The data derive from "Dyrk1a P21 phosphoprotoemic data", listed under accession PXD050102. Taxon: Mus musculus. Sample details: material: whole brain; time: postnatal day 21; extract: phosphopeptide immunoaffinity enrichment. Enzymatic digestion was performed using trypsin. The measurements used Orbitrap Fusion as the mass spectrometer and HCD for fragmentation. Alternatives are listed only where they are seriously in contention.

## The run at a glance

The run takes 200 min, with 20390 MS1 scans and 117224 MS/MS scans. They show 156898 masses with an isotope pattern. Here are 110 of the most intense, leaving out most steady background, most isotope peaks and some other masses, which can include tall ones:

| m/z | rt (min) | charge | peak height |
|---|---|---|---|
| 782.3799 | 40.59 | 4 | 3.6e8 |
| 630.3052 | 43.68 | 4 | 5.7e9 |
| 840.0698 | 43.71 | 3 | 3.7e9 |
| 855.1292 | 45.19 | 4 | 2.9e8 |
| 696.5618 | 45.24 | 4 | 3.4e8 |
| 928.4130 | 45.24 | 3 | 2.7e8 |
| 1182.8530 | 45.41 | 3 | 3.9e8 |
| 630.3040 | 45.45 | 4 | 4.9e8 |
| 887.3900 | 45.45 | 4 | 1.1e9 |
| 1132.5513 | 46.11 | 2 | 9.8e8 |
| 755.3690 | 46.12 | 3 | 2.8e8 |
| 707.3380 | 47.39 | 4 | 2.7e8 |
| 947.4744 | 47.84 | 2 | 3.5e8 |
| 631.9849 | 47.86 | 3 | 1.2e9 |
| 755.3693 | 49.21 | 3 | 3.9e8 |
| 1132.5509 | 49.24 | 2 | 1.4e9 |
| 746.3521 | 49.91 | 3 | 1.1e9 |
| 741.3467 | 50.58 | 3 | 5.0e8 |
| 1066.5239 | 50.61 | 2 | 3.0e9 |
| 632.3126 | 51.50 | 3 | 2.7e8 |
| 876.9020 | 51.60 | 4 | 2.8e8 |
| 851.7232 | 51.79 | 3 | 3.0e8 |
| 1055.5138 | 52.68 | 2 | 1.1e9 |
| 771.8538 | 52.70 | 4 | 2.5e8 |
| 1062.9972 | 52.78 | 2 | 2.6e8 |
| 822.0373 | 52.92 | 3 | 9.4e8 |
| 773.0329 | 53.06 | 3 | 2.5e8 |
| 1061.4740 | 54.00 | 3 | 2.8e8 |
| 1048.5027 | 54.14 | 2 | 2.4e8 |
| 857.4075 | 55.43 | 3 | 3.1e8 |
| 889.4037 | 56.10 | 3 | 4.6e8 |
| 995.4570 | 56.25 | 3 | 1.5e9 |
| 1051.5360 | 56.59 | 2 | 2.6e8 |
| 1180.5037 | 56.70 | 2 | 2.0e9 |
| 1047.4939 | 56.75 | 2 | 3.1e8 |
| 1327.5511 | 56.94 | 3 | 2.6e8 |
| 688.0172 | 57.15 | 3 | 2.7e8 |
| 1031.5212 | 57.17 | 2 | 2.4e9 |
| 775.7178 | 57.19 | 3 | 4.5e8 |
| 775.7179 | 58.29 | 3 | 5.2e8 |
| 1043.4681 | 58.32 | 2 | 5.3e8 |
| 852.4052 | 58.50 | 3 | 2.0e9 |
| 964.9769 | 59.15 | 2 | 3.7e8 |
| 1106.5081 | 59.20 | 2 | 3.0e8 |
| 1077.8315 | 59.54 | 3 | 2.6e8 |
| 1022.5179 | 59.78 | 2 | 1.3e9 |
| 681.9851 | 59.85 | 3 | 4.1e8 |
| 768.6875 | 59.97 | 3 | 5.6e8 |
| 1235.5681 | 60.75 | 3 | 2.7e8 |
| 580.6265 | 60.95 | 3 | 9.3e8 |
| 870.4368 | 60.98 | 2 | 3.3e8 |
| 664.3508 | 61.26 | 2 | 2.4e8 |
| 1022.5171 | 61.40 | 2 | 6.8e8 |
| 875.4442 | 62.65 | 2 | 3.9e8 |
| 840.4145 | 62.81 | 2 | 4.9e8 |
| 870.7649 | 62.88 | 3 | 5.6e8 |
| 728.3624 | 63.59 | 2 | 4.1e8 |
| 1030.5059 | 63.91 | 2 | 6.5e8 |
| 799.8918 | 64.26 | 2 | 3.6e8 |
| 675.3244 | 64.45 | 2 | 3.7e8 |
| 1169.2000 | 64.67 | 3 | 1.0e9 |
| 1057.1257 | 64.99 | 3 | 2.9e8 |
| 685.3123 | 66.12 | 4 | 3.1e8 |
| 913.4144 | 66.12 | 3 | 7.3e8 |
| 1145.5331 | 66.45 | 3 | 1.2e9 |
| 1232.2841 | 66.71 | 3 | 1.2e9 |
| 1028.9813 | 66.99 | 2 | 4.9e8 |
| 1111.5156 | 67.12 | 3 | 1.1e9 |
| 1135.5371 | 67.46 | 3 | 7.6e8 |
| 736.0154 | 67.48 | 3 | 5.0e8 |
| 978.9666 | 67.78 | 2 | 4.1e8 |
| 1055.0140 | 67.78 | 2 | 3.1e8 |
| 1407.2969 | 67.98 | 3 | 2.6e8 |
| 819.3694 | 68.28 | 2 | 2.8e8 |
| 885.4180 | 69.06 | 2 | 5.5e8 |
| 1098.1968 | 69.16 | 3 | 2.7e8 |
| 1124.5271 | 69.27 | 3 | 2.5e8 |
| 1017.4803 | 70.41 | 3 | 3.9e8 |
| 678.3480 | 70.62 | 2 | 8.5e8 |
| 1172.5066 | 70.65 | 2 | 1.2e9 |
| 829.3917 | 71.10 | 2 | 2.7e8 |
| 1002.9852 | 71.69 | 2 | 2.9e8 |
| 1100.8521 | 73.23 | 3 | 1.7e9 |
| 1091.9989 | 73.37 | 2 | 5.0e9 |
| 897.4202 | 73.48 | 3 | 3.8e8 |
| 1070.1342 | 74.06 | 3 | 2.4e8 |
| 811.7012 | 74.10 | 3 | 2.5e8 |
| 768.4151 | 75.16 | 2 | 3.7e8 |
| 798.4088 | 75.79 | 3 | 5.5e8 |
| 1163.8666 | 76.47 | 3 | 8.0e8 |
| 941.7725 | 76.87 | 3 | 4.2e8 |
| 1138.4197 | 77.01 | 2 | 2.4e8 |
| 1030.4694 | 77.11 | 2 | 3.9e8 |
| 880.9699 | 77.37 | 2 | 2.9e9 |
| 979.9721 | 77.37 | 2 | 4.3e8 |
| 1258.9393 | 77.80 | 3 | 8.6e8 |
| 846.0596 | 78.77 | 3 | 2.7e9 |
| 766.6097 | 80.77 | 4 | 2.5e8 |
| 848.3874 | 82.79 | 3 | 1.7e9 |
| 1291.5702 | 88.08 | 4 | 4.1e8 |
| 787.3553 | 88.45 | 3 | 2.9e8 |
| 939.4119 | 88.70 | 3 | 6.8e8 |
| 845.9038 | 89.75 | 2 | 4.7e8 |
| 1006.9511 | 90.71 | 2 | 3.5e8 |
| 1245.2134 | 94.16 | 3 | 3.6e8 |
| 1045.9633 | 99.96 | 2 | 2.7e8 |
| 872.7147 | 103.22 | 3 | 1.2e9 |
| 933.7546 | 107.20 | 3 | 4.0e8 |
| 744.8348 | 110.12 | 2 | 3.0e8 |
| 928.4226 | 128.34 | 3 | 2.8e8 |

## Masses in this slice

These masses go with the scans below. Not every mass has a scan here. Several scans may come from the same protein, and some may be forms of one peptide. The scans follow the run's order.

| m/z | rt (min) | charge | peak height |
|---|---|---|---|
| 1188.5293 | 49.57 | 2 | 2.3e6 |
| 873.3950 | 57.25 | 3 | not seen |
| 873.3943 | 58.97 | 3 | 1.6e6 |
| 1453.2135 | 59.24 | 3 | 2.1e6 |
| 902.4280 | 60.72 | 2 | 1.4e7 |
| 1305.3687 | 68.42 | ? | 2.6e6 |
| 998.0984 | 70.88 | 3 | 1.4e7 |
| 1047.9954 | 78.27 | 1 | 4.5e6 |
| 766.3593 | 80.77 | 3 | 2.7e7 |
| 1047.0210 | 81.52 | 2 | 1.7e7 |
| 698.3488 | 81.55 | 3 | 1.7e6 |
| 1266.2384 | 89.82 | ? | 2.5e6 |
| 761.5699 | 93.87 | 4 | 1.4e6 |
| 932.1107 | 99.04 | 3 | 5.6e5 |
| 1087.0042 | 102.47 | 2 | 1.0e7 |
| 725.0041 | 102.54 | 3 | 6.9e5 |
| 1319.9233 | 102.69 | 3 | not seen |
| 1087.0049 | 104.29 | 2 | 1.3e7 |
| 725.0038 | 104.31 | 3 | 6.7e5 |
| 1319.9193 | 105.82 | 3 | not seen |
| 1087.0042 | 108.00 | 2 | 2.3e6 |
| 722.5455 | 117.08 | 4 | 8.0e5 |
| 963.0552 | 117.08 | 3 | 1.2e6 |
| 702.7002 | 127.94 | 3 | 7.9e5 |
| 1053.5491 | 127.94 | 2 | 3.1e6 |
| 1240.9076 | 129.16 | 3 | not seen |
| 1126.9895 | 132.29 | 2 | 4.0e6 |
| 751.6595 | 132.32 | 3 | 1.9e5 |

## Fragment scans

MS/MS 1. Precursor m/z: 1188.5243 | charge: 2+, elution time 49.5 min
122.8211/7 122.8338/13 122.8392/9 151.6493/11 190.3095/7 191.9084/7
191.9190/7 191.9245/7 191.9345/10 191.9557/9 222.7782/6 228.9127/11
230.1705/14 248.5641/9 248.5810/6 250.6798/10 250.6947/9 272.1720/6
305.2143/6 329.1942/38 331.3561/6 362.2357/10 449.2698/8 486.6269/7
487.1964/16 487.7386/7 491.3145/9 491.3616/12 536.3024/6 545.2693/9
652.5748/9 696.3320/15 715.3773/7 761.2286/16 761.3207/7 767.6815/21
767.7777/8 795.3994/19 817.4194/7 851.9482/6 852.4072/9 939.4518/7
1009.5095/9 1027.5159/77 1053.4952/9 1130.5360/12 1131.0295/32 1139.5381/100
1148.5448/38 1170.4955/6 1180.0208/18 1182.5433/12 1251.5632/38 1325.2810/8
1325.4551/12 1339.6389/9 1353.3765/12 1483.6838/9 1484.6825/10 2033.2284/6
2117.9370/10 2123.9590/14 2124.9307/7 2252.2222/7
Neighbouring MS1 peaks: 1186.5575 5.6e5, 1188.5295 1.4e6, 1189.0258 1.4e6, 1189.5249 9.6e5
Proposed peptide: (tmtpro)-GSSC(cam)VGSGGES(ph)PGGTGLSEGPR
Conf.: 0.99
Source protein: InaF motif containing 1 (Inafm1, E9PV59)
Identified fragments: 272.1720 -> y2; 305.2143 -> tag ion; 329.1942 -> y3; 362.2357 -> b1; 449.2698 -> b2; 536.3024 -> b3; 545.2693 -> y5; 696.3320 -> b4; 715.3773 -> y7; 795.3994 -> b5; 939.4518 -> b7; 1009.5095 -> y11-H2O; 1027.5159 -> y11; 1053.4952 -> b9; 1139.5381 -> precursor-H3PO4++; 1180.0208 -> precursor-NH3++; 1182.5433 -> b10; 1251.5632 -> b11-H3PO4; 1339.6389 -> y15-H3PO4; 1483.6838 -> y17-H3PO4; 1484.6825 -> y17-H3PO4 isotope

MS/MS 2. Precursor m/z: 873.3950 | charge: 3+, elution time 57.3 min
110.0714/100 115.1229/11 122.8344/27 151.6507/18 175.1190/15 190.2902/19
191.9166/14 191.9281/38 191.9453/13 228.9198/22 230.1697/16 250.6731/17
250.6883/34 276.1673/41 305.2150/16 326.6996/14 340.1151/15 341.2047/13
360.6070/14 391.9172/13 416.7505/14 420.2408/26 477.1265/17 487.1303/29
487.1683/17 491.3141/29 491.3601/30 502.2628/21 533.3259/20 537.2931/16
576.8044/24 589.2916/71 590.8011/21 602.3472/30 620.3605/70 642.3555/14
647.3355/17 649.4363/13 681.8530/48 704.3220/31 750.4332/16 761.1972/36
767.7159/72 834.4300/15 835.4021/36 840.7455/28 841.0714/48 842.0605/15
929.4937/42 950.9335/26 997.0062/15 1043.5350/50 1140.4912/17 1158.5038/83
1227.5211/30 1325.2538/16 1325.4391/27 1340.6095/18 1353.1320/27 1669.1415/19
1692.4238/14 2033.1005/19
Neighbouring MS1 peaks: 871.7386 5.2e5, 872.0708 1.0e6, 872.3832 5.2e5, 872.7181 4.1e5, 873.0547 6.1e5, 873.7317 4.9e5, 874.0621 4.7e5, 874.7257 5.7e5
Proposed peptide: (tmtpro)-DLSPPDNHLS(ph)PQNDDSPETR
Conf.: 0.99
Source protein: E3 ubiquitin-protein ligase TRIM37 (Trim37, Q6PCX9)
Identified fragments: 110.0714 -> Imm-H; 175.1190 -> y1; 276.1673 -> y2; 305.2150 -> tag ion; 420.2408 -> b1; 502.2628 -> y4; 533.3259 -> b2; 589.2916 -> y5; 590.8011 -> b8++; 602.3472 -> b3-H2O; 620.3605 -> b3; 681.8530 -> b10-H3PO4++; 704.3220 -> y6; 929.4937 -> b6; 950.9335 -> y17-H3PO4++; 1043.5350 -> b7; 1140.4912 -> y10-H2O; 1158.5038 -> y10; 1227.5211 -> y11-H3PO4; 1340.6095 -> y12-H3PO4

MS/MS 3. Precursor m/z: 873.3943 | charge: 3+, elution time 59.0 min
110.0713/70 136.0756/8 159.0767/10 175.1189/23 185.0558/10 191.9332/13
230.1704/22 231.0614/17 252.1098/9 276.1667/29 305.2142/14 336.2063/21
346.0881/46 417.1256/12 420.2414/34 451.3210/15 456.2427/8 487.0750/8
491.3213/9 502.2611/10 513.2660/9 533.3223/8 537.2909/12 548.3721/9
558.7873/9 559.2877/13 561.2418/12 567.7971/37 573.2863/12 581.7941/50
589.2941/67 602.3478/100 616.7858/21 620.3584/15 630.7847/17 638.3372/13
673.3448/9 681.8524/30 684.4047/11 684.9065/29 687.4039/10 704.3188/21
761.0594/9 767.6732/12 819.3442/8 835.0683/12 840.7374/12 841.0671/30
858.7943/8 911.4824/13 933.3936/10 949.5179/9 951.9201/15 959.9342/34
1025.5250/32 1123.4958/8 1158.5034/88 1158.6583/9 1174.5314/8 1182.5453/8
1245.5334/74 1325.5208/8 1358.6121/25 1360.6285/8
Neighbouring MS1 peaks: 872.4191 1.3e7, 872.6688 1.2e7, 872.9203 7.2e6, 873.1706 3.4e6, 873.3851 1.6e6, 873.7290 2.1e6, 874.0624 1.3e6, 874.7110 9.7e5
The same precursor as scan 2, but 2 min later. A modification may sit on another residue here, which would move the fragments between the two sites. Shared peaks include that scan's b1, b2, y1, y2, y4, y5, y6 and y10.
Proposed peptide: (tmtpro)-DLS(ph)PPDNHLSPQNDDSPETR
Conf.: 0.99
Source protein: E3 ubiquitin-protein ligase TRIM37 (Trim37, Q6PCX9)
Identified fragments: 110.0713 -> Imm-H; 175.1189 -> y1; 231.0614 -> int. DD; 252.1098 -> int. NH; 276.1667 -> y2; 305.2142 -> tag ion; 420.2414 -> b1; 502.2611 -> y4; 533.3223 -> b2; 561.2418 -> int. PPDNH; 581.7941 -> b8-H3PO4++; 589.2941 -> y5; 602.3478 -> b3-H3PO4; 630.7847 -> b8++; 638.3372 -> b9-H3PO4++; 681.8524 -> b10-H3PO4++; 704.3188 -> y6; 819.3442 -> y7; 840.7374 -> precursor-H3PO4+++; 841.0671 -> precursor-H3PO4+++ isotope; 911.4824 -> b6-H3PO4; 933.3936 -> y8; 959.9342 -> y17++; 1025.5250 -> b7-H3PO4; 1123.4958 -> b7; 1158.5034 -> y10; 1245.5334 -> y11; 1358.6121 -> y12

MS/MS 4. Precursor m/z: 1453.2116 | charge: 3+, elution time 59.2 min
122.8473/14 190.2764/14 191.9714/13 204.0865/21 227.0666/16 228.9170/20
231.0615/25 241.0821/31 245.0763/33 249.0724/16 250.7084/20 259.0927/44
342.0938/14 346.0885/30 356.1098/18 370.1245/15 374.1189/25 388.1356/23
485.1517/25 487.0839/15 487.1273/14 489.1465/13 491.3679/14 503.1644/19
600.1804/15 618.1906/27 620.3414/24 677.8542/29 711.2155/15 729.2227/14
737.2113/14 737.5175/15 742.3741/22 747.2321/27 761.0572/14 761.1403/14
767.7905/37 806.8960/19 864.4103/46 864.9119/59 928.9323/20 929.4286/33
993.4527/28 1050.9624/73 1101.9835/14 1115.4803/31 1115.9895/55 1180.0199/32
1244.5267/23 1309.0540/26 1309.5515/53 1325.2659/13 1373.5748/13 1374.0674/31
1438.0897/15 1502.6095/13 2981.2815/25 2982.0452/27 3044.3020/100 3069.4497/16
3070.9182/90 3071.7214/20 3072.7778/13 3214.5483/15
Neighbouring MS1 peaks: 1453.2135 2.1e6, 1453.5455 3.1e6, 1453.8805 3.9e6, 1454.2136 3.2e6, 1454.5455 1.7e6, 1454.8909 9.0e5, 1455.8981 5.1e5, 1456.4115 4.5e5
Proposed peptide: (tmtpro)-K(tmtpro)EEEDDEEDEEDEEEEEEEEDEDEEEDDDD
Conf.: 0.99
Source protein: High mobility group protein B1 (Hmgb1, P63158)
Identified fragments: 231.0615 -> y2-H2O; 249.0724 -> y2; 346.0885 -> y3-H2O; 356.1098 -> int. EED-H2O; 370.1245 -> int. EEE-H2O; 374.1189 -> int. EED; 388.1356 -> int. EEE; 489.1465 -> int. EEDD; 503.1644 -> int. EEED; 620.3414 -> b5++; 677.8542 -> b6++; 737.2113 -> y6; 737.5175 -> b1; 742.3741 -> b7++; 806.8960 -> b8++; 864.4103 -> b9++; 864.9119 -> b9++ isotope; 928.9323 -> b10++; 929.4286 -> b10++ isotope; 993.4527 -> b11++; 1050.9624 -> b12++; 1115.4803 -> b13++; 1115.9895 -> b13++ isotope; 1180.0199 -> b14++; 1244.5267 -> b15++; 1309.0540 -> b16++; 1309.5515 -> b16++ isotope; 1373.5748 -> b17++; 1374.0674 -> b17++ isotope; 1438.0897 -> b18++; 1502.6095 -> b19++

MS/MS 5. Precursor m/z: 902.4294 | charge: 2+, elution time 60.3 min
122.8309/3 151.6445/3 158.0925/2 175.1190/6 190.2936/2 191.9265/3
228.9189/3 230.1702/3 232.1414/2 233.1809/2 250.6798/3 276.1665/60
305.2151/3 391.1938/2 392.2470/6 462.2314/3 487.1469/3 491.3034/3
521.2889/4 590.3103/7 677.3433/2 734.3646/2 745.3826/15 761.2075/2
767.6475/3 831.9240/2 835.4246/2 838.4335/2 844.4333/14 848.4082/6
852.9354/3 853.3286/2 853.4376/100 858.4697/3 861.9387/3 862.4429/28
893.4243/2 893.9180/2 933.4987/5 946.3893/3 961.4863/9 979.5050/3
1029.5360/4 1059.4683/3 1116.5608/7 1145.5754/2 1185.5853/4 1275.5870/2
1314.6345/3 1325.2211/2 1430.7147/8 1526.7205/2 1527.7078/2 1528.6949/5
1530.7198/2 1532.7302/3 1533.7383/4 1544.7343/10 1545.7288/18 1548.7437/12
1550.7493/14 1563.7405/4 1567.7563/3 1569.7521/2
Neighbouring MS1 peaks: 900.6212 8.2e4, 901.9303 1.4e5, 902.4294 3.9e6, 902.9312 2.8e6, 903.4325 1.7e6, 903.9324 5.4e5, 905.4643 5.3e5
Proposed peptide: (tmtpro)-SES(ph)SGNLPSVADTR
Conf.: 0.98
Source protein: A-kinase anchor protein 1, mitochondrial (Akap1, O08715)
Identified fragments: 158.0925 -> y1-NH3; 175.1190 -> y1; 276.1665 -> y2; 305.2151 -> tag ion; 391.1938 -> y3; 392.2470 -> b1; 462.2314 -> y4; 521.2889 -> b2; 590.3103 -> b3-H3PO4; 677.3433 -> b4-H3PO4; 734.3646 -> b5-H3PO4; 745.3826 -> y7; 848.4082 -> b6-H3PO4; 853.4376 -> precursor-H3PO4++; 858.4697 -> y8; 893.4243 -> precursor-H2O++; 893.9180 -> precursor-NH3++; 946.3893 -> b6; 961.4863 -> b7-H3PO4; 1029.5360 -> y10; 1059.4683 -> b7; 1116.5608 -> y11; 1145.5754 -> b9-H3PO4; 1185.5853 -> y12-H3PO4; 1314.6345 -> y13-H3PO4; 1430.7147 -> b12-H3PO4; 1528.6949 -> b12

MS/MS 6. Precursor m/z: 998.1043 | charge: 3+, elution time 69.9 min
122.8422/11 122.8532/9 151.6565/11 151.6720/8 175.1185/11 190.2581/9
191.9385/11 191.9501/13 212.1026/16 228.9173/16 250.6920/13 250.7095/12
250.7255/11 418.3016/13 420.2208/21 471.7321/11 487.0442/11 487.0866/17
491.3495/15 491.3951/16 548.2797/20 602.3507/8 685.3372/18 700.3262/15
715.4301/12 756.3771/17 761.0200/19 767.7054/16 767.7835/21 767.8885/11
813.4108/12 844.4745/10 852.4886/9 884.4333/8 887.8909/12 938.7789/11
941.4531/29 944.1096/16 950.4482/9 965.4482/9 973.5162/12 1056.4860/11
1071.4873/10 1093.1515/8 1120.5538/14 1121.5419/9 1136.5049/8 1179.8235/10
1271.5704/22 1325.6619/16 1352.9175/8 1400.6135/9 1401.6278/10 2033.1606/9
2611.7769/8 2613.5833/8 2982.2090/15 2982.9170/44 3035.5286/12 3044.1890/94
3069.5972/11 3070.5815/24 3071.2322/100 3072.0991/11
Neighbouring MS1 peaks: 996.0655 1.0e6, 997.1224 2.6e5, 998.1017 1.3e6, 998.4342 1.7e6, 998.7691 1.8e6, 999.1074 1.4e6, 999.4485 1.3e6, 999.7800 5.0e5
Proposed peptide: (tmtpro)-LS(ph)DIEEM(ox)PNYESQDGGAAHQGSTR
Conf.: 0.99
Source protein: Protocadherin Fat 3 (Fat3, Q8BNA6)
Identified fragments: 175.1185 -> y1; 418.3016 -> b1; 420.2208 -> y4; 548.2797 -> y5; 602.3507 -> b3-H3PO4; 685.3372 -> y6; 700.3262 -> b3; 715.4301 -> b4-H3PO4; 756.3771 -> y7; 813.4108 -> b4; 844.4745 -> b5-H3PO4; 884.4333 -> y9; 887.8909 -> y17++; 941.4531 -> y10; 965.4482 -> precursor-H3PO4+++; 973.5162 -> b6-H3PO4; 1056.4860 -> y11; 1071.4873 -> b6; 1120.5538 -> b7-H3PO4; 1271.5704 -> y13; 1400.6135 -> y14; 1401.6278 -> y14 isotope

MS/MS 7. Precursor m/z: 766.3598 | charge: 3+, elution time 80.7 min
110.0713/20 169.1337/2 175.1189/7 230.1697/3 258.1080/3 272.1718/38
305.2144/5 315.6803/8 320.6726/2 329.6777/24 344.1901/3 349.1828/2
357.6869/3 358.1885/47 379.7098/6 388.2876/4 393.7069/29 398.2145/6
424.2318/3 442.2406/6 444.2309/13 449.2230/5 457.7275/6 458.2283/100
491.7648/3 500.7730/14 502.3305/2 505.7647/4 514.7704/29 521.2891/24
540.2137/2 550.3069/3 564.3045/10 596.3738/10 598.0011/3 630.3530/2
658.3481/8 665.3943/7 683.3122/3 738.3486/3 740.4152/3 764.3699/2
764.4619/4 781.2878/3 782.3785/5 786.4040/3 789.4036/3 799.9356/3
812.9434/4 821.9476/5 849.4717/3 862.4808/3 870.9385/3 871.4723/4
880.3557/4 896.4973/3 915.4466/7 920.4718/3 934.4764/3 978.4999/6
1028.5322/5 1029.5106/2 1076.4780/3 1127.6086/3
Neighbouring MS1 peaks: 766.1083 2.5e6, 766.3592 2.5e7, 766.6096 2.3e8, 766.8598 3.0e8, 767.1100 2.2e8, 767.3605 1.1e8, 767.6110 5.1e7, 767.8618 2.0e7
Proposed peptide: unknown

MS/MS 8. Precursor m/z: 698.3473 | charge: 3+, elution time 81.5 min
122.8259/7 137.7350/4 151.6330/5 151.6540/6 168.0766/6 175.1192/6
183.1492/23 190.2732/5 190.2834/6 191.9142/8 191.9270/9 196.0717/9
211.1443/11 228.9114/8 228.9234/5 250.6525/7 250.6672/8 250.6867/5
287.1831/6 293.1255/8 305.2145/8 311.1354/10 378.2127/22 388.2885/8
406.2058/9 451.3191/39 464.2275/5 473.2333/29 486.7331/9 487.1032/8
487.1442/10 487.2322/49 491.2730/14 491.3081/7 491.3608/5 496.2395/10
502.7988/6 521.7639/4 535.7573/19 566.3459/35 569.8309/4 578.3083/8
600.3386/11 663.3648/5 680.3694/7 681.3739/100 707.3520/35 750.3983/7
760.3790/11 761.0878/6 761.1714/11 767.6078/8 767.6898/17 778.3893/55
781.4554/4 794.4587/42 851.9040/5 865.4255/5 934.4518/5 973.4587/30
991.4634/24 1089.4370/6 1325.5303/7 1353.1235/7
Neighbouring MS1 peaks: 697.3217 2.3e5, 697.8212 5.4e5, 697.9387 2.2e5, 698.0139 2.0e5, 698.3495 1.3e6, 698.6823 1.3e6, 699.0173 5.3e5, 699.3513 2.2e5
Proposed peptide: (tmtpro)-ADSEASS(ph)GPLLDDK(tmtpro)
Conf.: 0.95
Other contenders: (tmtpro)-ADSEAS(ph)SGPLLDDK(tmtpro) [0.05]
Localization is not certain.
Source protein: SLIT-ROBO Rho GTPase-activating protein 3 (Srgap3, Q812A2)
Identified fragments (best match): 183.1492 -> int. PL-CO; 211.1443 -> int. PL; 305.2145 -> tag ion; 451.3191 -> y1; 491.2730 -> b2; 502.7988 -> y6++; 566.3459 -> y2; 578.3083 -> b3; 663.3648 -> y3-H2O; 681.3739 -> y3; 707.3520 -> b4; 750.3983 -> a5; 760.3790 -> b5-H2O; 778.3893 -> b5; 794.4587 -> y4; 865.4255 -> b6; 934.4518 -> b7-H3PO4; 991.4634 -> b8-H3PO4; 1089.4370 -> b8

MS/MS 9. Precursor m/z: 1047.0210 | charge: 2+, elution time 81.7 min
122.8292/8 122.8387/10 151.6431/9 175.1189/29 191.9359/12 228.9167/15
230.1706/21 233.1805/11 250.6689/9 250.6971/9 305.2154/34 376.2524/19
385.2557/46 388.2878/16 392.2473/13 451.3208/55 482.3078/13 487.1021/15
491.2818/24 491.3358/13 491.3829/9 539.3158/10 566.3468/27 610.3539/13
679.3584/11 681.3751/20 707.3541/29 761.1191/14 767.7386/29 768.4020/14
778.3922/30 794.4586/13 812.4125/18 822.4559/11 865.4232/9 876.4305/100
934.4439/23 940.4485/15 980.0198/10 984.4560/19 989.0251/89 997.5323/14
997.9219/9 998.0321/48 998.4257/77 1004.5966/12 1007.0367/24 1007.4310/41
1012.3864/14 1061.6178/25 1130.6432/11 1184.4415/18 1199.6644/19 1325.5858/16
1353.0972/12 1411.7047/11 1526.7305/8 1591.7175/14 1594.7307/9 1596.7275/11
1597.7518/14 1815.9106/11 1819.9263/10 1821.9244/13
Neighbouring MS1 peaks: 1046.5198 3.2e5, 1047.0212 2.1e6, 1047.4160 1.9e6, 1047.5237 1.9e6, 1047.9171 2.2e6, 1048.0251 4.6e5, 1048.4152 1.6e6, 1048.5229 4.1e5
The same neutral mass as scan 8, in a different charge state and at about the same time. Recurring here: that scan's b2, b4, b5, b6, y1, y2, y3 and y4.
Proposed peptide: (tmtpro)-ADSEASS(ph)GPLLDDK(tmtpro)
Conf.: 0.98
Source protein: SLIT-ROBO Rho GTPase-activating protein 3 (Srgap3, Q812A2)
Identified fragments: 305.2154 -> tag ion; 376.2524 -> b1; 451.3208 -> y1; 491.2818 -> b2; 566.3468 -> y2; 679.3584 -> a4; 681.3751 -> y3; 707.3541 -> b4; 778.3922 -> b5; 794.4586 -> y4; 865.4232 -> b6; 934.4439 -> b7-H3PO4; 998.0321 -> precursor-H3PO4++; 1004.5966 -> y6; 1061.6178 -> y7; 1130.6432 -> y8-H3PO4

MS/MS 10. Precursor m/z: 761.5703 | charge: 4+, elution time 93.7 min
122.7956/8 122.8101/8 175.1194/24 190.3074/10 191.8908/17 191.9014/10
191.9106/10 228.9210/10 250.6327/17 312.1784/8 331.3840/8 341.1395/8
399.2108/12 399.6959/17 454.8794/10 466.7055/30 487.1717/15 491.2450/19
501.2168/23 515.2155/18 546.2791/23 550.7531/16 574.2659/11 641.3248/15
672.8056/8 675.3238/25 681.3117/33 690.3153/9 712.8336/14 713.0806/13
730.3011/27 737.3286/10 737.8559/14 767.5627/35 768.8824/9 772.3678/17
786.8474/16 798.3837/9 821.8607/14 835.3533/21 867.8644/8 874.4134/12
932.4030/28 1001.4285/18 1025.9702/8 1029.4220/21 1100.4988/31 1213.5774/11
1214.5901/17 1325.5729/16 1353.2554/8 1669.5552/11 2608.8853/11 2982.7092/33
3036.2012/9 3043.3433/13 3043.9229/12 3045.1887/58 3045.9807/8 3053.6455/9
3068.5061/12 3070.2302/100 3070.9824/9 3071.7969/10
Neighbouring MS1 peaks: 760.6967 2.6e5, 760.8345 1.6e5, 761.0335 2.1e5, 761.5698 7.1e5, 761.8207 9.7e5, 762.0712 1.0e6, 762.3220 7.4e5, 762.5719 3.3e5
Proposed peptide: (tmtpro)-RS(ph)TS(ph)PHDVDLC(cam)LVS(ph)PC(cam)EFSHR
Conf.: 0.65
Other contenders: (tmtpro)-RST(ph)S(ph)PHDVDLC(cam)LVS(ph)PC(cam)EFSHR [0.25]
Localization is not certain.
Source protein: Microtubule-associated protein 1S (Map1s, Q8C052)
Identified fragments (best match): 175.1194 -> y1; 312.1784 -> y2; 399.2108 -> y3; 399.6959 -> b4-H3PO4++; 466.7055 -> y7++; 501.2168 -> y8-H3PO4++; 546.2791 -> y4; 550.7531 -> y9-H3PO4++; 574.2659 -> b7-H3PO4++; 675.3238 -> y5; 681.3117 -> b9-H3PO4++; 730.3011 -> b9++; 737.8559 -> b10-H3PO4++; 786.8474 -> b10++; 798.3837 -> b4-H3PO4; 835.3533 -> y6; 874.4134 -> b12-H3PO4++; 932.4030 -> y7; 1001.4285 -> y8-H3PO4; 1100.4988 -> y9-H3PO4; 1213.5774 -> y10-H3PO4

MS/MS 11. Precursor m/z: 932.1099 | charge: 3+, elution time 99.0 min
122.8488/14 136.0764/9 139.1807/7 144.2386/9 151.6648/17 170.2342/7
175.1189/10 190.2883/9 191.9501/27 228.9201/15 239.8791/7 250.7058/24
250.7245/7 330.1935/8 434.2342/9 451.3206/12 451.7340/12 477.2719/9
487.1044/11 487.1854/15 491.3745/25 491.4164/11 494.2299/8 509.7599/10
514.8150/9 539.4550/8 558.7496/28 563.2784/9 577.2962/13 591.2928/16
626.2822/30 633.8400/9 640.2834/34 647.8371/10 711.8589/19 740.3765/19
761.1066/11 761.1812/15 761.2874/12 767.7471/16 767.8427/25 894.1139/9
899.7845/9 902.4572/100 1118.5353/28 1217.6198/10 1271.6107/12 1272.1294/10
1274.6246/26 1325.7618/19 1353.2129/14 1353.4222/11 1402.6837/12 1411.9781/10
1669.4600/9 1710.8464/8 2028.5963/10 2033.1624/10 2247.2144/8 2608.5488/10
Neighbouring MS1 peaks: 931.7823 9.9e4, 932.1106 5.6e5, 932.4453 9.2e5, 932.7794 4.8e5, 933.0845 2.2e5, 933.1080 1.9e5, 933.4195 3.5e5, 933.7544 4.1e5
Proposed peptide: (tmtpro)-RES(ph)TEEYLQGVTDPLEETSAR
Conf.: 0.95
Source protein: Zinc finger protein 84 (Zfp84, Q9D654)
Identified fragments: 136.0764 -> Imm-Y; 175.1189 -> y1; 330.1935 -> b3-H3PO4++; 434.2342 -> y4; 451.7340 -> y8++; 494.2299 -> b5++; 509.7599 -> b6-H3PO4++; 558.7496 -> b6++; 563.2784 -> y5; 591.2928 -> b7-H3PO4++; 640.2834 -> b7++; 647.8371 -> b8-H3PO4++; 711.8589 -> b9-H3PO4++; 740.3765 -> b10-H3PO4++; 902.4572 -> y8; 1118.5353 -> y10; 1217.6198 -> y11; 1274.6246 -> y12; 1402.6837 -> y13

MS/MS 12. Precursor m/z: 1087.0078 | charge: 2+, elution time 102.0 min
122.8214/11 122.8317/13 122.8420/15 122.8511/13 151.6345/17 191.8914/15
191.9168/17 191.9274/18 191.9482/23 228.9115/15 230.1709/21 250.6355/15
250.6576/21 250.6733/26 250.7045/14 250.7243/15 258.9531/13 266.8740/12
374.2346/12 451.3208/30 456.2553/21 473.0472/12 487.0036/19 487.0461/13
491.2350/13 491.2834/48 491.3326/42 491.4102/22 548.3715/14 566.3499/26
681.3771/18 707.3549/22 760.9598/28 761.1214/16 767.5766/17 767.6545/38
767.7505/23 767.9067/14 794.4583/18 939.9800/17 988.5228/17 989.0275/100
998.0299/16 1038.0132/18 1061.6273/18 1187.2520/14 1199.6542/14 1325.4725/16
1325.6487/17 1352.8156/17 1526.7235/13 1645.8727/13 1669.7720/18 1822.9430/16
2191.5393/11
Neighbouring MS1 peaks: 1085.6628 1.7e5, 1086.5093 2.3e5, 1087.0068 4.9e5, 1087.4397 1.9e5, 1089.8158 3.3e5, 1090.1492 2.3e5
Relative to scan 9, the neutral mass is about 79.97 Da heavier. Recurring here: scan 9's b2, b4, y1, y2, y3, y4 and y7.
Proposed peptide: (tmtpro)-ADSEAS(ph)S(ph)GPLLDDK(tmtpro)
Conf.: 0.95
Source protein: SLIT-ROBO Rho GTPase-activating protein 3 (Srgap3, Q812A2)
Identified fragments: 451.3208 -> y1; 491.2834 -> b2; 566.3499 -> y2; 681.3771 -> y3; 707.3549 -> b4; 794.4583 -> y4; 1038.0132 -> precursor-H3PO4++; 1061.6273 -> y7

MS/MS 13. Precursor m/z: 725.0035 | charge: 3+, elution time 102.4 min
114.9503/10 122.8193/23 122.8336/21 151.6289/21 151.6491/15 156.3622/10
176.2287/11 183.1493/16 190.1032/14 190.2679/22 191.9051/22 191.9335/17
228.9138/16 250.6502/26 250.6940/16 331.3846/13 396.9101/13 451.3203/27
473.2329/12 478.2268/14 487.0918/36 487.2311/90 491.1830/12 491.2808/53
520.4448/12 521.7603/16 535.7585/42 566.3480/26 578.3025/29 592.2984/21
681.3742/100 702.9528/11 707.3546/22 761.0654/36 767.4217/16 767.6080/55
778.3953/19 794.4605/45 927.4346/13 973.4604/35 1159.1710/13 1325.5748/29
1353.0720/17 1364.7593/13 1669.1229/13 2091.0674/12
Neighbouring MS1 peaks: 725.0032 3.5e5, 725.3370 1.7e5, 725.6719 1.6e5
The same neutral mass as scan 12, at another charge and at about the same time. Recurring here: scan 12's b2, b4, y1, y2, y3 and y4.
Proposed peptide: (tmtpro)-ADSEAS(ph)S(ph)GPLLDDK(tmtpro)
Conf.: 0.99
Source protein: SLIT-ROBO Rho GTPase-activating protein 3 (Srgap3, Q812A2)
Identified fragments: 451.3203 -> y1; 491.2808 -> b2; 566.3480 -> y2; 681.3742 -> y3; 707.3546 -> b4; 778.3953 -> b5; 794.4605 -> y4

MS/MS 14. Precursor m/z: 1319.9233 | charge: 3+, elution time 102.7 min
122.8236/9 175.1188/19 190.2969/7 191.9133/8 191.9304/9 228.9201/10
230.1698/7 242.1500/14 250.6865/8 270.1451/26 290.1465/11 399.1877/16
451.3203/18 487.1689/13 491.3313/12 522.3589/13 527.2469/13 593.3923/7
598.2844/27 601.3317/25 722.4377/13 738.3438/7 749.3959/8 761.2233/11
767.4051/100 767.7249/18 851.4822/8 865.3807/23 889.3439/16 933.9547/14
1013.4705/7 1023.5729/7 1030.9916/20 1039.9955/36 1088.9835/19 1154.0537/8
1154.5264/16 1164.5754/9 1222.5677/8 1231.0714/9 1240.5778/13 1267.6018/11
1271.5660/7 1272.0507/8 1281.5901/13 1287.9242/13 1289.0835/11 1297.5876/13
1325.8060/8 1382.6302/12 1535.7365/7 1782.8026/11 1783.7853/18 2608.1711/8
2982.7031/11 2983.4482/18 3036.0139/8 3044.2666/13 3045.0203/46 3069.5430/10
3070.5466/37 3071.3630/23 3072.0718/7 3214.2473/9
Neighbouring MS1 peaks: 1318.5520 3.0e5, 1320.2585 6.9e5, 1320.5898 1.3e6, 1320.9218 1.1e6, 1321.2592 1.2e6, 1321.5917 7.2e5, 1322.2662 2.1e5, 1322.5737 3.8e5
Proposed peptide: (ac)-AGVEQAASFGGHLNGDLDPDDREEGTSS(ph)TAEEAAK(tmtpro)
Conf.: 0.40
Other contenders: (ac)-AGVEQAASFGGHLNGDLDPDDREEGTS(ph)STAEEAAK(tmtpro) [0.30]; (ac)-AGVEQAASFGGHLNGDLDPDDREEGT(ph)SSTAEEAAK(tmtpro) [0.15]
Localization is not certain.
Source protein: Methionine aminopeptidase 2 (Metap2, O08663)
Identified fragments (best match): 242.1500 -> a3; 270.1451 -> b3; 399.1877 -> b4; 451.3203 -> y1; 522.3589 -> y2; 527.2469 -> b5; 593.3923 -> y3; 598.2844 -> b6; 722.4377 -> y4; 738.3438 -> b8-H2O; 851.4822 -> y5; 933.9547 -> y15-H3PO4++; 1023.5729 -> y7; 1039.9955 -> y17-H3PO4++; 1088.9835 -> y17++; 1154.0537 -> y19-H3PO4++; 1154.5264 -> b12; 1267.6018 -> b13

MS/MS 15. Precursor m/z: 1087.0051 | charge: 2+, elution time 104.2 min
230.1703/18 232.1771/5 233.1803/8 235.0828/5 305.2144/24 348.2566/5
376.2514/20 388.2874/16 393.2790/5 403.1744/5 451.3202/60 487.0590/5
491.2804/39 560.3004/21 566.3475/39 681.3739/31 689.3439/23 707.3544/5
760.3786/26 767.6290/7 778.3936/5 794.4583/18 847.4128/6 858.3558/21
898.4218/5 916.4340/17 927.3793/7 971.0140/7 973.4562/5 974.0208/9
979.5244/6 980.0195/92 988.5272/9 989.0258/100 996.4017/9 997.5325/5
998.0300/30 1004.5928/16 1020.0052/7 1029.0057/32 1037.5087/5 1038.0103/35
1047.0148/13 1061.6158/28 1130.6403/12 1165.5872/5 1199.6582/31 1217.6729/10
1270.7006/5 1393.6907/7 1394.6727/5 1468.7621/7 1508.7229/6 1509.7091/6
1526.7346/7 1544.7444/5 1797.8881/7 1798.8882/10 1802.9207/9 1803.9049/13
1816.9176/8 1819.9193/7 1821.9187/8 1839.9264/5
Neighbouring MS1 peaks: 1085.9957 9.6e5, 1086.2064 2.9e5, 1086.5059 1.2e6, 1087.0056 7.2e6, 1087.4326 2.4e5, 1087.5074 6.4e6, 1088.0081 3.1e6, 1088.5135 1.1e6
The same precursor as scan 12, but 2 min later. A modification may sit on another residue here, which would move the fragments between the two sites. Shared peaks include that scan's b2, y1, y2, y3, y4 and y7.
Proposed peptide: (tmtpro)-ADS(ph)EASS(ph)GPLLDDK(tmtpro)
Conf.: 0.98
Source protein: SLIT-ROBO Rho GTPase-activating protein 3 (Srgap3, Q812A2)
Identified fragments: 305.2144 -> tag ion; 348.2566 -> a1; 376.2514 -> b1; 451.3202 -> y1; 491.2804 -> b2; 560.3004 -> b3-H3PO4; 566.3475 -> y2; 681.3739 -> y3; 689.3439 -> b4-H3PO4; 760.3786 -> b5-H3PO4; 794.4583 -> y4; 847.4128 -> b6-H3PO4; 858.3558 -> b5; 927.3793 -> b6-H2O; 1004.5928 -> y6; 1038.0103 -> precursor-H3PO4++; 1061.6158 -> y7; 1130.6403 -> y8-H3PO4; 1217.6729 -> y9-H3PO4

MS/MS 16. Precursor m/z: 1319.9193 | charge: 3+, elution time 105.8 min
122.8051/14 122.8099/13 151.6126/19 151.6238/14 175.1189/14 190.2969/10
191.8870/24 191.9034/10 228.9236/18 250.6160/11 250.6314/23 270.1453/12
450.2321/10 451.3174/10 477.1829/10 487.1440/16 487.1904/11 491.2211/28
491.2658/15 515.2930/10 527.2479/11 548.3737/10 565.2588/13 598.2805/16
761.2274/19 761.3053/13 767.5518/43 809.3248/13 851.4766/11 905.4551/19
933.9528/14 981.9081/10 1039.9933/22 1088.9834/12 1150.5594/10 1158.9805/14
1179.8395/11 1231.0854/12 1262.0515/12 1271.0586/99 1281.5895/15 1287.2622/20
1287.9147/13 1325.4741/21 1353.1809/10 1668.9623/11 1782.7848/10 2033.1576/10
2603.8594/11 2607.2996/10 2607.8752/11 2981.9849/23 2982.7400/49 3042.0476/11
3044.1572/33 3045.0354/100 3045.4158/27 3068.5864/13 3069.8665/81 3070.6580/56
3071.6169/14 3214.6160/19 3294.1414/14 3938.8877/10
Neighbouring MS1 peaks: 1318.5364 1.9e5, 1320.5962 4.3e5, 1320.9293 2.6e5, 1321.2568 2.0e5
Proposed peptide: (ac)-AGVEQAASFGGHLNGDLDPDDREEGTSS(ph)TAEEAAK(tmtpro)
Conf.: 0.20
Other contenders: (ac)-AGVEQAASFGGHLNGDLDPDDREEGTS(ph)STAEEAAK(tmtpro) [0.20]; (ac)-AGVEQAASFGGHLNGDLDPDDREEGTSST(ph)AEEAAK(tmtpro) [0.15]; (ac)-AGVEQAASFGGHLNGDLDPDDREEGT(ph)SSTAEEAAK(tmtpro) [0.05]
Localization is not certain.
Source protein: Methionine aminopeptidase 2 (Metap2, O08663), if the peptide is right
Identified fragments (best match): 270.1453 -> b3; 451.3174 -> y1; 527.2479 -> b5; 598.2805 -> b6; 851.4766 -> y5; 933.9528 -> y15-H3PO4++; 1039.9933 -> y17-H3PO4++; 1088.9834 -> y17++; 1262.0515 -> b24++; 1287.2622 -> precursor-H3PO4+++

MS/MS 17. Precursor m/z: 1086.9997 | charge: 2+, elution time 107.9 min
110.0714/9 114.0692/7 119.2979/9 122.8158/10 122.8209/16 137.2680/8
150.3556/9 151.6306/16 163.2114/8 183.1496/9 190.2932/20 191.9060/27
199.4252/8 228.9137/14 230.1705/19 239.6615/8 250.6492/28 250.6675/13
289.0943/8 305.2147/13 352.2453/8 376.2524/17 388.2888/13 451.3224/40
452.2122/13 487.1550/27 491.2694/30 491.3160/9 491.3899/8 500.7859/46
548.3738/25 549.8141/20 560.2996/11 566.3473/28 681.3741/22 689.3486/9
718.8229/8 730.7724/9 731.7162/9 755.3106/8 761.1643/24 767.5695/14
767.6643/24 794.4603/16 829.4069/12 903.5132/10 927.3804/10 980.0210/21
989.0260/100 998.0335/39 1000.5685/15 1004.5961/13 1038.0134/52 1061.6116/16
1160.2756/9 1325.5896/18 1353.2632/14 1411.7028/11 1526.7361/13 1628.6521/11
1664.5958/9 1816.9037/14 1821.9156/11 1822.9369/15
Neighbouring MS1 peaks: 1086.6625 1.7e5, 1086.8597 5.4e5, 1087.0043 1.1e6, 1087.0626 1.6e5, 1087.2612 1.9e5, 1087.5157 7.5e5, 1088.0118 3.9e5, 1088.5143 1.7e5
Same neutral mass as scan 13, at another charge, but 5 min later. A modification may sit on another residue here, which would move the fragments between the two sites. Recurring here: that scan's y1, y2, y3 and y4.
Proposed peptide: (tmtpro)-ADS(ph)EAS(ph)SGPLLDDK(tmtpro)
Conf.: 0.70
Other contenders: (tmtpro)-ADS(ph)EASS(ph)GPLLDDK(tmtpro) [0.25]
Localization is not certain.
Source protein: SLIT-ROBO Rho GTPase-activating protein 3 (Srgap3, Q812A2)
Identified fragments (best match): 305.2147 -> tag ion; 376.2524 -> b1; 451.3224 -> y1; 560.2996 -> b3-H3PO4; 566.3473 -> y2; 681.3741 -> y3; 689.3486 -> b4-H3PO4; 794.4603 -> y4; 927.3804 -> b6-H3PO4; 1004.5961 -> y6; 1038.0134 -> precursor-H3PO4++; 1061.6116 -> y7

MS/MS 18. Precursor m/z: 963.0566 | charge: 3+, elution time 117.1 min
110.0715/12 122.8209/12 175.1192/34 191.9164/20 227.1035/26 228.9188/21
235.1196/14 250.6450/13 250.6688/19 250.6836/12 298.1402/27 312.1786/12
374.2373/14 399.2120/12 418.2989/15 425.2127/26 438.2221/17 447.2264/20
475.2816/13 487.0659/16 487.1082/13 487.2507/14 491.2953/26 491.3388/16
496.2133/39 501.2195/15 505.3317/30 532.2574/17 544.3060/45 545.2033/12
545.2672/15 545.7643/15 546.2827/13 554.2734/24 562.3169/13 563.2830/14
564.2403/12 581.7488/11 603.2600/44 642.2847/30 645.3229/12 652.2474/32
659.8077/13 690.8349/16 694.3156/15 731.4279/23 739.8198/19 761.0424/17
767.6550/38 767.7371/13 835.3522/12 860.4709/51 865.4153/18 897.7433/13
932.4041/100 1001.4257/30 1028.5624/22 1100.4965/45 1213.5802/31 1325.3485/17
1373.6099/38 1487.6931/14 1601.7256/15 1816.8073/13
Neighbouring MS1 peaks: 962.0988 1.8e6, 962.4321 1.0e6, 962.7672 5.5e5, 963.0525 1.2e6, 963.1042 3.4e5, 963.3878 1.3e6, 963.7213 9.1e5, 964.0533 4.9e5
Proposed peptide: (tmtpro)-S(ph)TS(ph)PHDVDLC(cam)LVS(ph)PC(cam)EFSHR
Conf.: 0.90
Other contenders: (tmtpro)-ST(ph)S(ph)PHDVDLC(cam)LVS(ph)PC(cam)EFSHR [0.05]
Localization is not certain.
Source protein: Microtubule-associated protein 1S (Map1s, Q8C052)
Identified fragments (best match): 110.0715 -> Imm-H; 175.1192 -> y1; 235.1196 -> int. PH; 312.1786 -> y2; 399.2120 -> y3; 475.2816 -> b2-H3PO4; 496.2133 -> b6-H3PO4++; 501.2195 -> y8-H3PO4++; 545.2033 -> b6++; 545.2672 -> a2; 546.2827 -> y4; 564.2403 -> int. PHDVD; 603.2600 -> b8-H3PO4++; 642.2847 -> b3-H3PO4; 652.2474 -> b8++; 659.8077 -> b9-H3PO4++; 739.8198 -> b10-H3PO4++; 835.3522 -> y6; 932.4041 -> y7; 1001.4257 -> y8-H3PO4; 1100.4965 -> y9-H3PO4; 1213.5802 -> y10-H3PO4; 1373.6099 -> y11-H3PO4; 1601.7256 -> y13-H3PO4

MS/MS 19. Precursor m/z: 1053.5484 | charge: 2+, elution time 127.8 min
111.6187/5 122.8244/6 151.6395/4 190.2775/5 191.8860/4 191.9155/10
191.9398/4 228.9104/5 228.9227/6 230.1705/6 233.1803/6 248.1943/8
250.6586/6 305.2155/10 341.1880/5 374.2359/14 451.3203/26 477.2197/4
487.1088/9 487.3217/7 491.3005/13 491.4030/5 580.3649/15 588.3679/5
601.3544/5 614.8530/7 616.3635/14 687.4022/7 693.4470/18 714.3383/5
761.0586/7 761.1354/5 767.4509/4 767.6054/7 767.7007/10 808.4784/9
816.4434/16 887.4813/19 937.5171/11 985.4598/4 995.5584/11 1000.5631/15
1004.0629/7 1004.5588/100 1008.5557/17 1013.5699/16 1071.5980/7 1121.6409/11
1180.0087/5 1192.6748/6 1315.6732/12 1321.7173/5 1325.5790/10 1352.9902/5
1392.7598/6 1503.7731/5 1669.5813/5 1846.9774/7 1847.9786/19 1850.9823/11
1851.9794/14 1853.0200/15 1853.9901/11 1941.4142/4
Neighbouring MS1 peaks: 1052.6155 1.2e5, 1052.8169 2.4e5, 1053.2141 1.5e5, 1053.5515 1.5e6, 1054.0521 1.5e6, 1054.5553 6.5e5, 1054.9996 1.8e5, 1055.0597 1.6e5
Proposed peptide: (tmtpro)-S(ph)LEAEALAEDIEK(tmtpro)
Conf.: 0.99
Source protein: SLIT-ROBO Rho GTPase-activating protein 3 (Srgap3, Q812A2)
Identified fragments: 305.2155 -> tag ion; 451.3203 -> y1; 487.3217 -> b2-H3PO4; 580.3649 -> y2; 616.3635 -> b3-H3PO4; 687.4022 -> b4-H3PO4; 693.4470 -> y3; 714.3383 -> b3; 808.4784 -> y4; 816.4434 -> b5-H3PO4; 887.4813 -> b6-H3PO4; 937.5171 -> y5; 985.4598 -> b6; 1000.5631 -> b7-H3PO4; 1004.5588 -> precursor-H3PO4++; 1008.5557 -> y6; 1071.5980 -> b8-H3PO4; 1121.6409 -> y7; 1192.6748 -> y8; 1315.6732 -> b10-H3PO4; 1321.7173 -> y9; 1392.7598 -> y10

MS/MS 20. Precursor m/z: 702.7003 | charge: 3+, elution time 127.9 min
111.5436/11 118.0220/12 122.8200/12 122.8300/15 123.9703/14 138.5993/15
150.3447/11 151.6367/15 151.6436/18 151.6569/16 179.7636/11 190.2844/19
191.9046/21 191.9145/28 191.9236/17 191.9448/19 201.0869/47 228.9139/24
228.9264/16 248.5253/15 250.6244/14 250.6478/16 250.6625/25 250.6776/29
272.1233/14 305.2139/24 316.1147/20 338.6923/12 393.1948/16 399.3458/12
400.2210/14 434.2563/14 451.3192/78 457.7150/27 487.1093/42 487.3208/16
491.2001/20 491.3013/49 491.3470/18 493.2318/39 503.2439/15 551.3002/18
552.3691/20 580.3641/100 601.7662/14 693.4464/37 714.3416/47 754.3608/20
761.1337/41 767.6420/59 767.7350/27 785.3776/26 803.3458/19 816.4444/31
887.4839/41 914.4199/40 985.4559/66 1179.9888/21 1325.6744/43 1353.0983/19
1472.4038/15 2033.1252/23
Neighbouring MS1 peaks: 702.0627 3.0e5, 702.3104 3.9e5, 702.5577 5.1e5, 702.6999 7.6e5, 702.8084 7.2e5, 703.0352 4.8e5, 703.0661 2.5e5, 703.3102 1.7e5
Same neutral mass as scan 19, in a different charge state and at about the same time. The peaks in common include scan 19's b3, b6, y1, y2 and y3.
Proposed peptide: (tmtpro)-S(ph)LEAEALAEDIEK(tmtpro)
Conf.: 0.99
Source protein: SLIT-ROBO Rho GTPase-activating protein 3 (Srgap3, Q812A2)
Identified fragments: 272.1233 -> int. AEA; 305.2139 -> tag ion; 316.1147 -> int. AED; 451.3192 -> y1; 487.3208 -> b2-H3PO4; 580.3641 -> y2; 693.4464 -> y3; 714.3416 -> b3; 785.3776 -> b4; 816.4444 -> b5-H3PO4; 887.4839 -> b6-H3PO4; 914.4199 -> b5; 985.4559 -> b6

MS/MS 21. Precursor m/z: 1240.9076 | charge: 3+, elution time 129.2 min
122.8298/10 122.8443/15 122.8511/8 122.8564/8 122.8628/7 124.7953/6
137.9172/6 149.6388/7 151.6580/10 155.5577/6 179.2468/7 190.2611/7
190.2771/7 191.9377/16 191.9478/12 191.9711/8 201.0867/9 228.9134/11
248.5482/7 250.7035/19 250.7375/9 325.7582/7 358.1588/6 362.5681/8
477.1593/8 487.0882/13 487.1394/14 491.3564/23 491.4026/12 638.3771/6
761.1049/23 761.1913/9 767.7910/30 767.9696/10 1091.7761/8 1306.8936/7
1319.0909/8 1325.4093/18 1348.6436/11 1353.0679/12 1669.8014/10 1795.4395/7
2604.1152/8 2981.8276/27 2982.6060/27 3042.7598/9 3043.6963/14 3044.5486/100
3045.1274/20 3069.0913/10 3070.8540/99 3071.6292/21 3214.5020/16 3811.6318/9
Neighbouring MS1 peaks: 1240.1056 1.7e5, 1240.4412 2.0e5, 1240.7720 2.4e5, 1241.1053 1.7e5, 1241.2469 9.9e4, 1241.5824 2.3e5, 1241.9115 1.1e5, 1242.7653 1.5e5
Proposed peptide: unidentified

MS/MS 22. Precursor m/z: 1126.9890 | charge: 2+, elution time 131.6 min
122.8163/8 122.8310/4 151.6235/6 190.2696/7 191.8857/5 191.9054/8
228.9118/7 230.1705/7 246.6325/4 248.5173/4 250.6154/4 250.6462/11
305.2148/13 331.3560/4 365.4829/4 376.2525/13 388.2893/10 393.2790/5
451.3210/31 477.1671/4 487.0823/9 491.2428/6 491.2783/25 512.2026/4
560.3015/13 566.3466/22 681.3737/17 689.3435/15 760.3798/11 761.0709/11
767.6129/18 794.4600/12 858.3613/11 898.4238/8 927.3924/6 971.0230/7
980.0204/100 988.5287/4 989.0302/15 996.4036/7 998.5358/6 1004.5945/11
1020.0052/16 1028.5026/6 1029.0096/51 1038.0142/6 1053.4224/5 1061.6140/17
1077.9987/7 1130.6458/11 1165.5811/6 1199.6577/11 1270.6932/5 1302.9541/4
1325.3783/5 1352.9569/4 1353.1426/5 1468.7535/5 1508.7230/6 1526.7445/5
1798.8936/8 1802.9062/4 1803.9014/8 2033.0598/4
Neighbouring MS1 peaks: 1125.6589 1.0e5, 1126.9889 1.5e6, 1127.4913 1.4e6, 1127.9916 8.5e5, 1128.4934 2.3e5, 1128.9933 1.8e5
Compared with scan 12, this peptide measures about 79.96 Da heavier. The peaks in common include that scan's b2, y1, y2, y3, y4 and y7.
Proposed peptide: (tmtpro)-ADS(ph)EAS(ph)S(ph)GPLLDDK(tmtpro)
Conf.: 0.99
Source protein: SLIT-ROBO Rho GTPase-activating protein 3 (Srgap3, Q812A2)
Identified fragments: 305.2148 -> tag ion; 376.2525 -> b1; 451.3210 -> y1; 491.2783 -> b2; 560.3015 -> b3-H3PO4; 566.3466 -> y2; 681.3737 -> y3; 689.3435 -> b4-H3PO4; 760.3798 -> b5-H3PO4; 794.4600 -> y4; 858.3613 -> b5; 1004.5945 -> y6; 1061.6140 -> y7; 1077.9987 -> precursor-H3PO4++; 1130.6458 -> y8-H3PO4

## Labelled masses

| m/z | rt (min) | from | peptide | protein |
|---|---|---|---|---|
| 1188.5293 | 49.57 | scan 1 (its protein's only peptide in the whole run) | (tmtpro)-GSSC(cam)VGSGGES(ph)PGGTGLSEGPR | Inafm1 (rests on one peptide) |
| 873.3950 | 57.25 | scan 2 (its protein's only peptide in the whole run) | (tmtpro)-DLSPPDNHLS(ph)PQNDDSPETR | Trim37 (rests on one peptide) |
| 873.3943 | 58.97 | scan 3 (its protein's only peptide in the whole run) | (tmtpro)-DLS(ph)PPDNHLSPQNDDSPETR | Trim37 (rests on one peptide) |
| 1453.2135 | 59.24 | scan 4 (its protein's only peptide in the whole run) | (tmtpro)-K(tmtpro)EEEDDEEDEEDEEEEEEEEDEDEEEDDDD | Hmgb1 (rests on one peptide) |
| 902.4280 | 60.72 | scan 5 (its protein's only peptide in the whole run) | (tmtpro)-SES(ph)SGNLPSVADTR | Akap1 (rests on one peptide) |
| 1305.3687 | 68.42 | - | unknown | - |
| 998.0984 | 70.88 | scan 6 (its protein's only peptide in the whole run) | (tmtpro)-LS(ph)DIEEM(ox)PNYESQDGGAAHQGSTR | Fat3 (rests on one peptide) |
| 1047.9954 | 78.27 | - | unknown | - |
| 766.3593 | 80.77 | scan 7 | unknown | - |
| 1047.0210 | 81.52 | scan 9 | (tmtpro)-ADSEASS(ph)GPLLDDK(tmtpro) | Srgap3 |
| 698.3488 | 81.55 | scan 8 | (tmtpro)-ADSEASS(ph)GPLLDDK(tmtpro) (site uncertain) | Srgap3 |
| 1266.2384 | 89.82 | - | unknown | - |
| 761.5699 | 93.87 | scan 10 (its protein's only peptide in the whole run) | (tmtpro)-RS(ph)TS(ph)PHDVDLC(cam)LVS(ph)PC(cam)EFSHR (site uncertain) | Map1s (rests on one peptide) |
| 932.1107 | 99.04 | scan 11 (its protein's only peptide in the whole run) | (tmtpro)-RES(ph)TEEYLQGVTDPLEETSAR | Zfp84 (rests on one peptide) |
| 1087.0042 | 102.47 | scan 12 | (tmtpro)-ADSEAS(ph)S(ph)GPLLDDK(tmtpro) | Srgap3 |
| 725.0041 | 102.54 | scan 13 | (tmtpro)-ADSEAS(ph)S(ph)GPLLDDK(tmtpro) | Srgap3 |
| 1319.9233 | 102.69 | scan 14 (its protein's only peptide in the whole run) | (ac)-AGVEQAASFGGHLNGDLDPDDREEGTSS(ph)TAEEAAK(tmtpro) (site uncertain) | Metap2 (rests on one peptide) |
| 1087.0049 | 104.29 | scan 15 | (tmtpro)-ADS(ph)EASS(ph)GPLLDDK(tmtpro) | Srgap3 |
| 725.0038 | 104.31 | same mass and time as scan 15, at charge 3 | (tmtpro)-ADS(ph)EASS(ph)GPLLDDK(tmtpro) | Srgap3 |
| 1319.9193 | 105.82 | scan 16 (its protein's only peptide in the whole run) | (ac)-AGVEQAASFGGHLNGDLDPDDREEGTSS(ph)TAEEAAK(tmtpro) (only a guess) | Metap2, if the peptide is right (rests on one peptide) |
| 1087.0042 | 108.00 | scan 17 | (tmtpro)-ADS(ph)EAS(ph)SGPLLDDK(tmtpro) (site uncertain) | Srgap3 |
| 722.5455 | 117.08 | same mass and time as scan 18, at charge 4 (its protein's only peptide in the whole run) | (tmtpro)-S(ph)TS(ph)PHDVDLC(cam)LVS(ph)PC(cam)EFSHR (site uncertain) | Map1s (rests on one peptide) |
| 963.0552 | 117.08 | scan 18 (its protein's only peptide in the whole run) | (tmtpro)-S(ph)TS(ph)PHDVDLC(cam)LVS(ph)PC(cam)EFSHR (site uncertain) | Map1s (rests on one peptide) |
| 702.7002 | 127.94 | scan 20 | (tmtpro)-S(ph)LEAEALAEDIEK(tmtpro) | Srgap3 |
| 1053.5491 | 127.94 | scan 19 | (tmtpro)-S(ph)LEAEALAEDIEK(tmtpro) | Srgap3 |
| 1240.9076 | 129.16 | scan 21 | unknown | - |
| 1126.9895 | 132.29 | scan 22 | (tmtpro)-ADS(ph)EAS(ph)S(ph)GPLLDDK(tmtpro) | Srgap3 |
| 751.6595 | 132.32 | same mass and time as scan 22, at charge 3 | (tmtpro)-ADS(ph)EAS(ph)S(ph)GPLLDDK(tmtpro) | Srgap3 |

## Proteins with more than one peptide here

- Scans 8, 9, 12, 13, 15, 17, 19, 20 and 22: 2 peptides of SLIT-ROBO Rho GTPase-activating protein 3 (Srgap3, Q812A2). These scans cover residues 815-828 and 954-966 of its 1099 residues.
- Scans 10 and 18: 2 peptides of Microtubule-associated protein 1S (Map1s, Q8C052). These scans cover residues 657-677 of its 973 residues.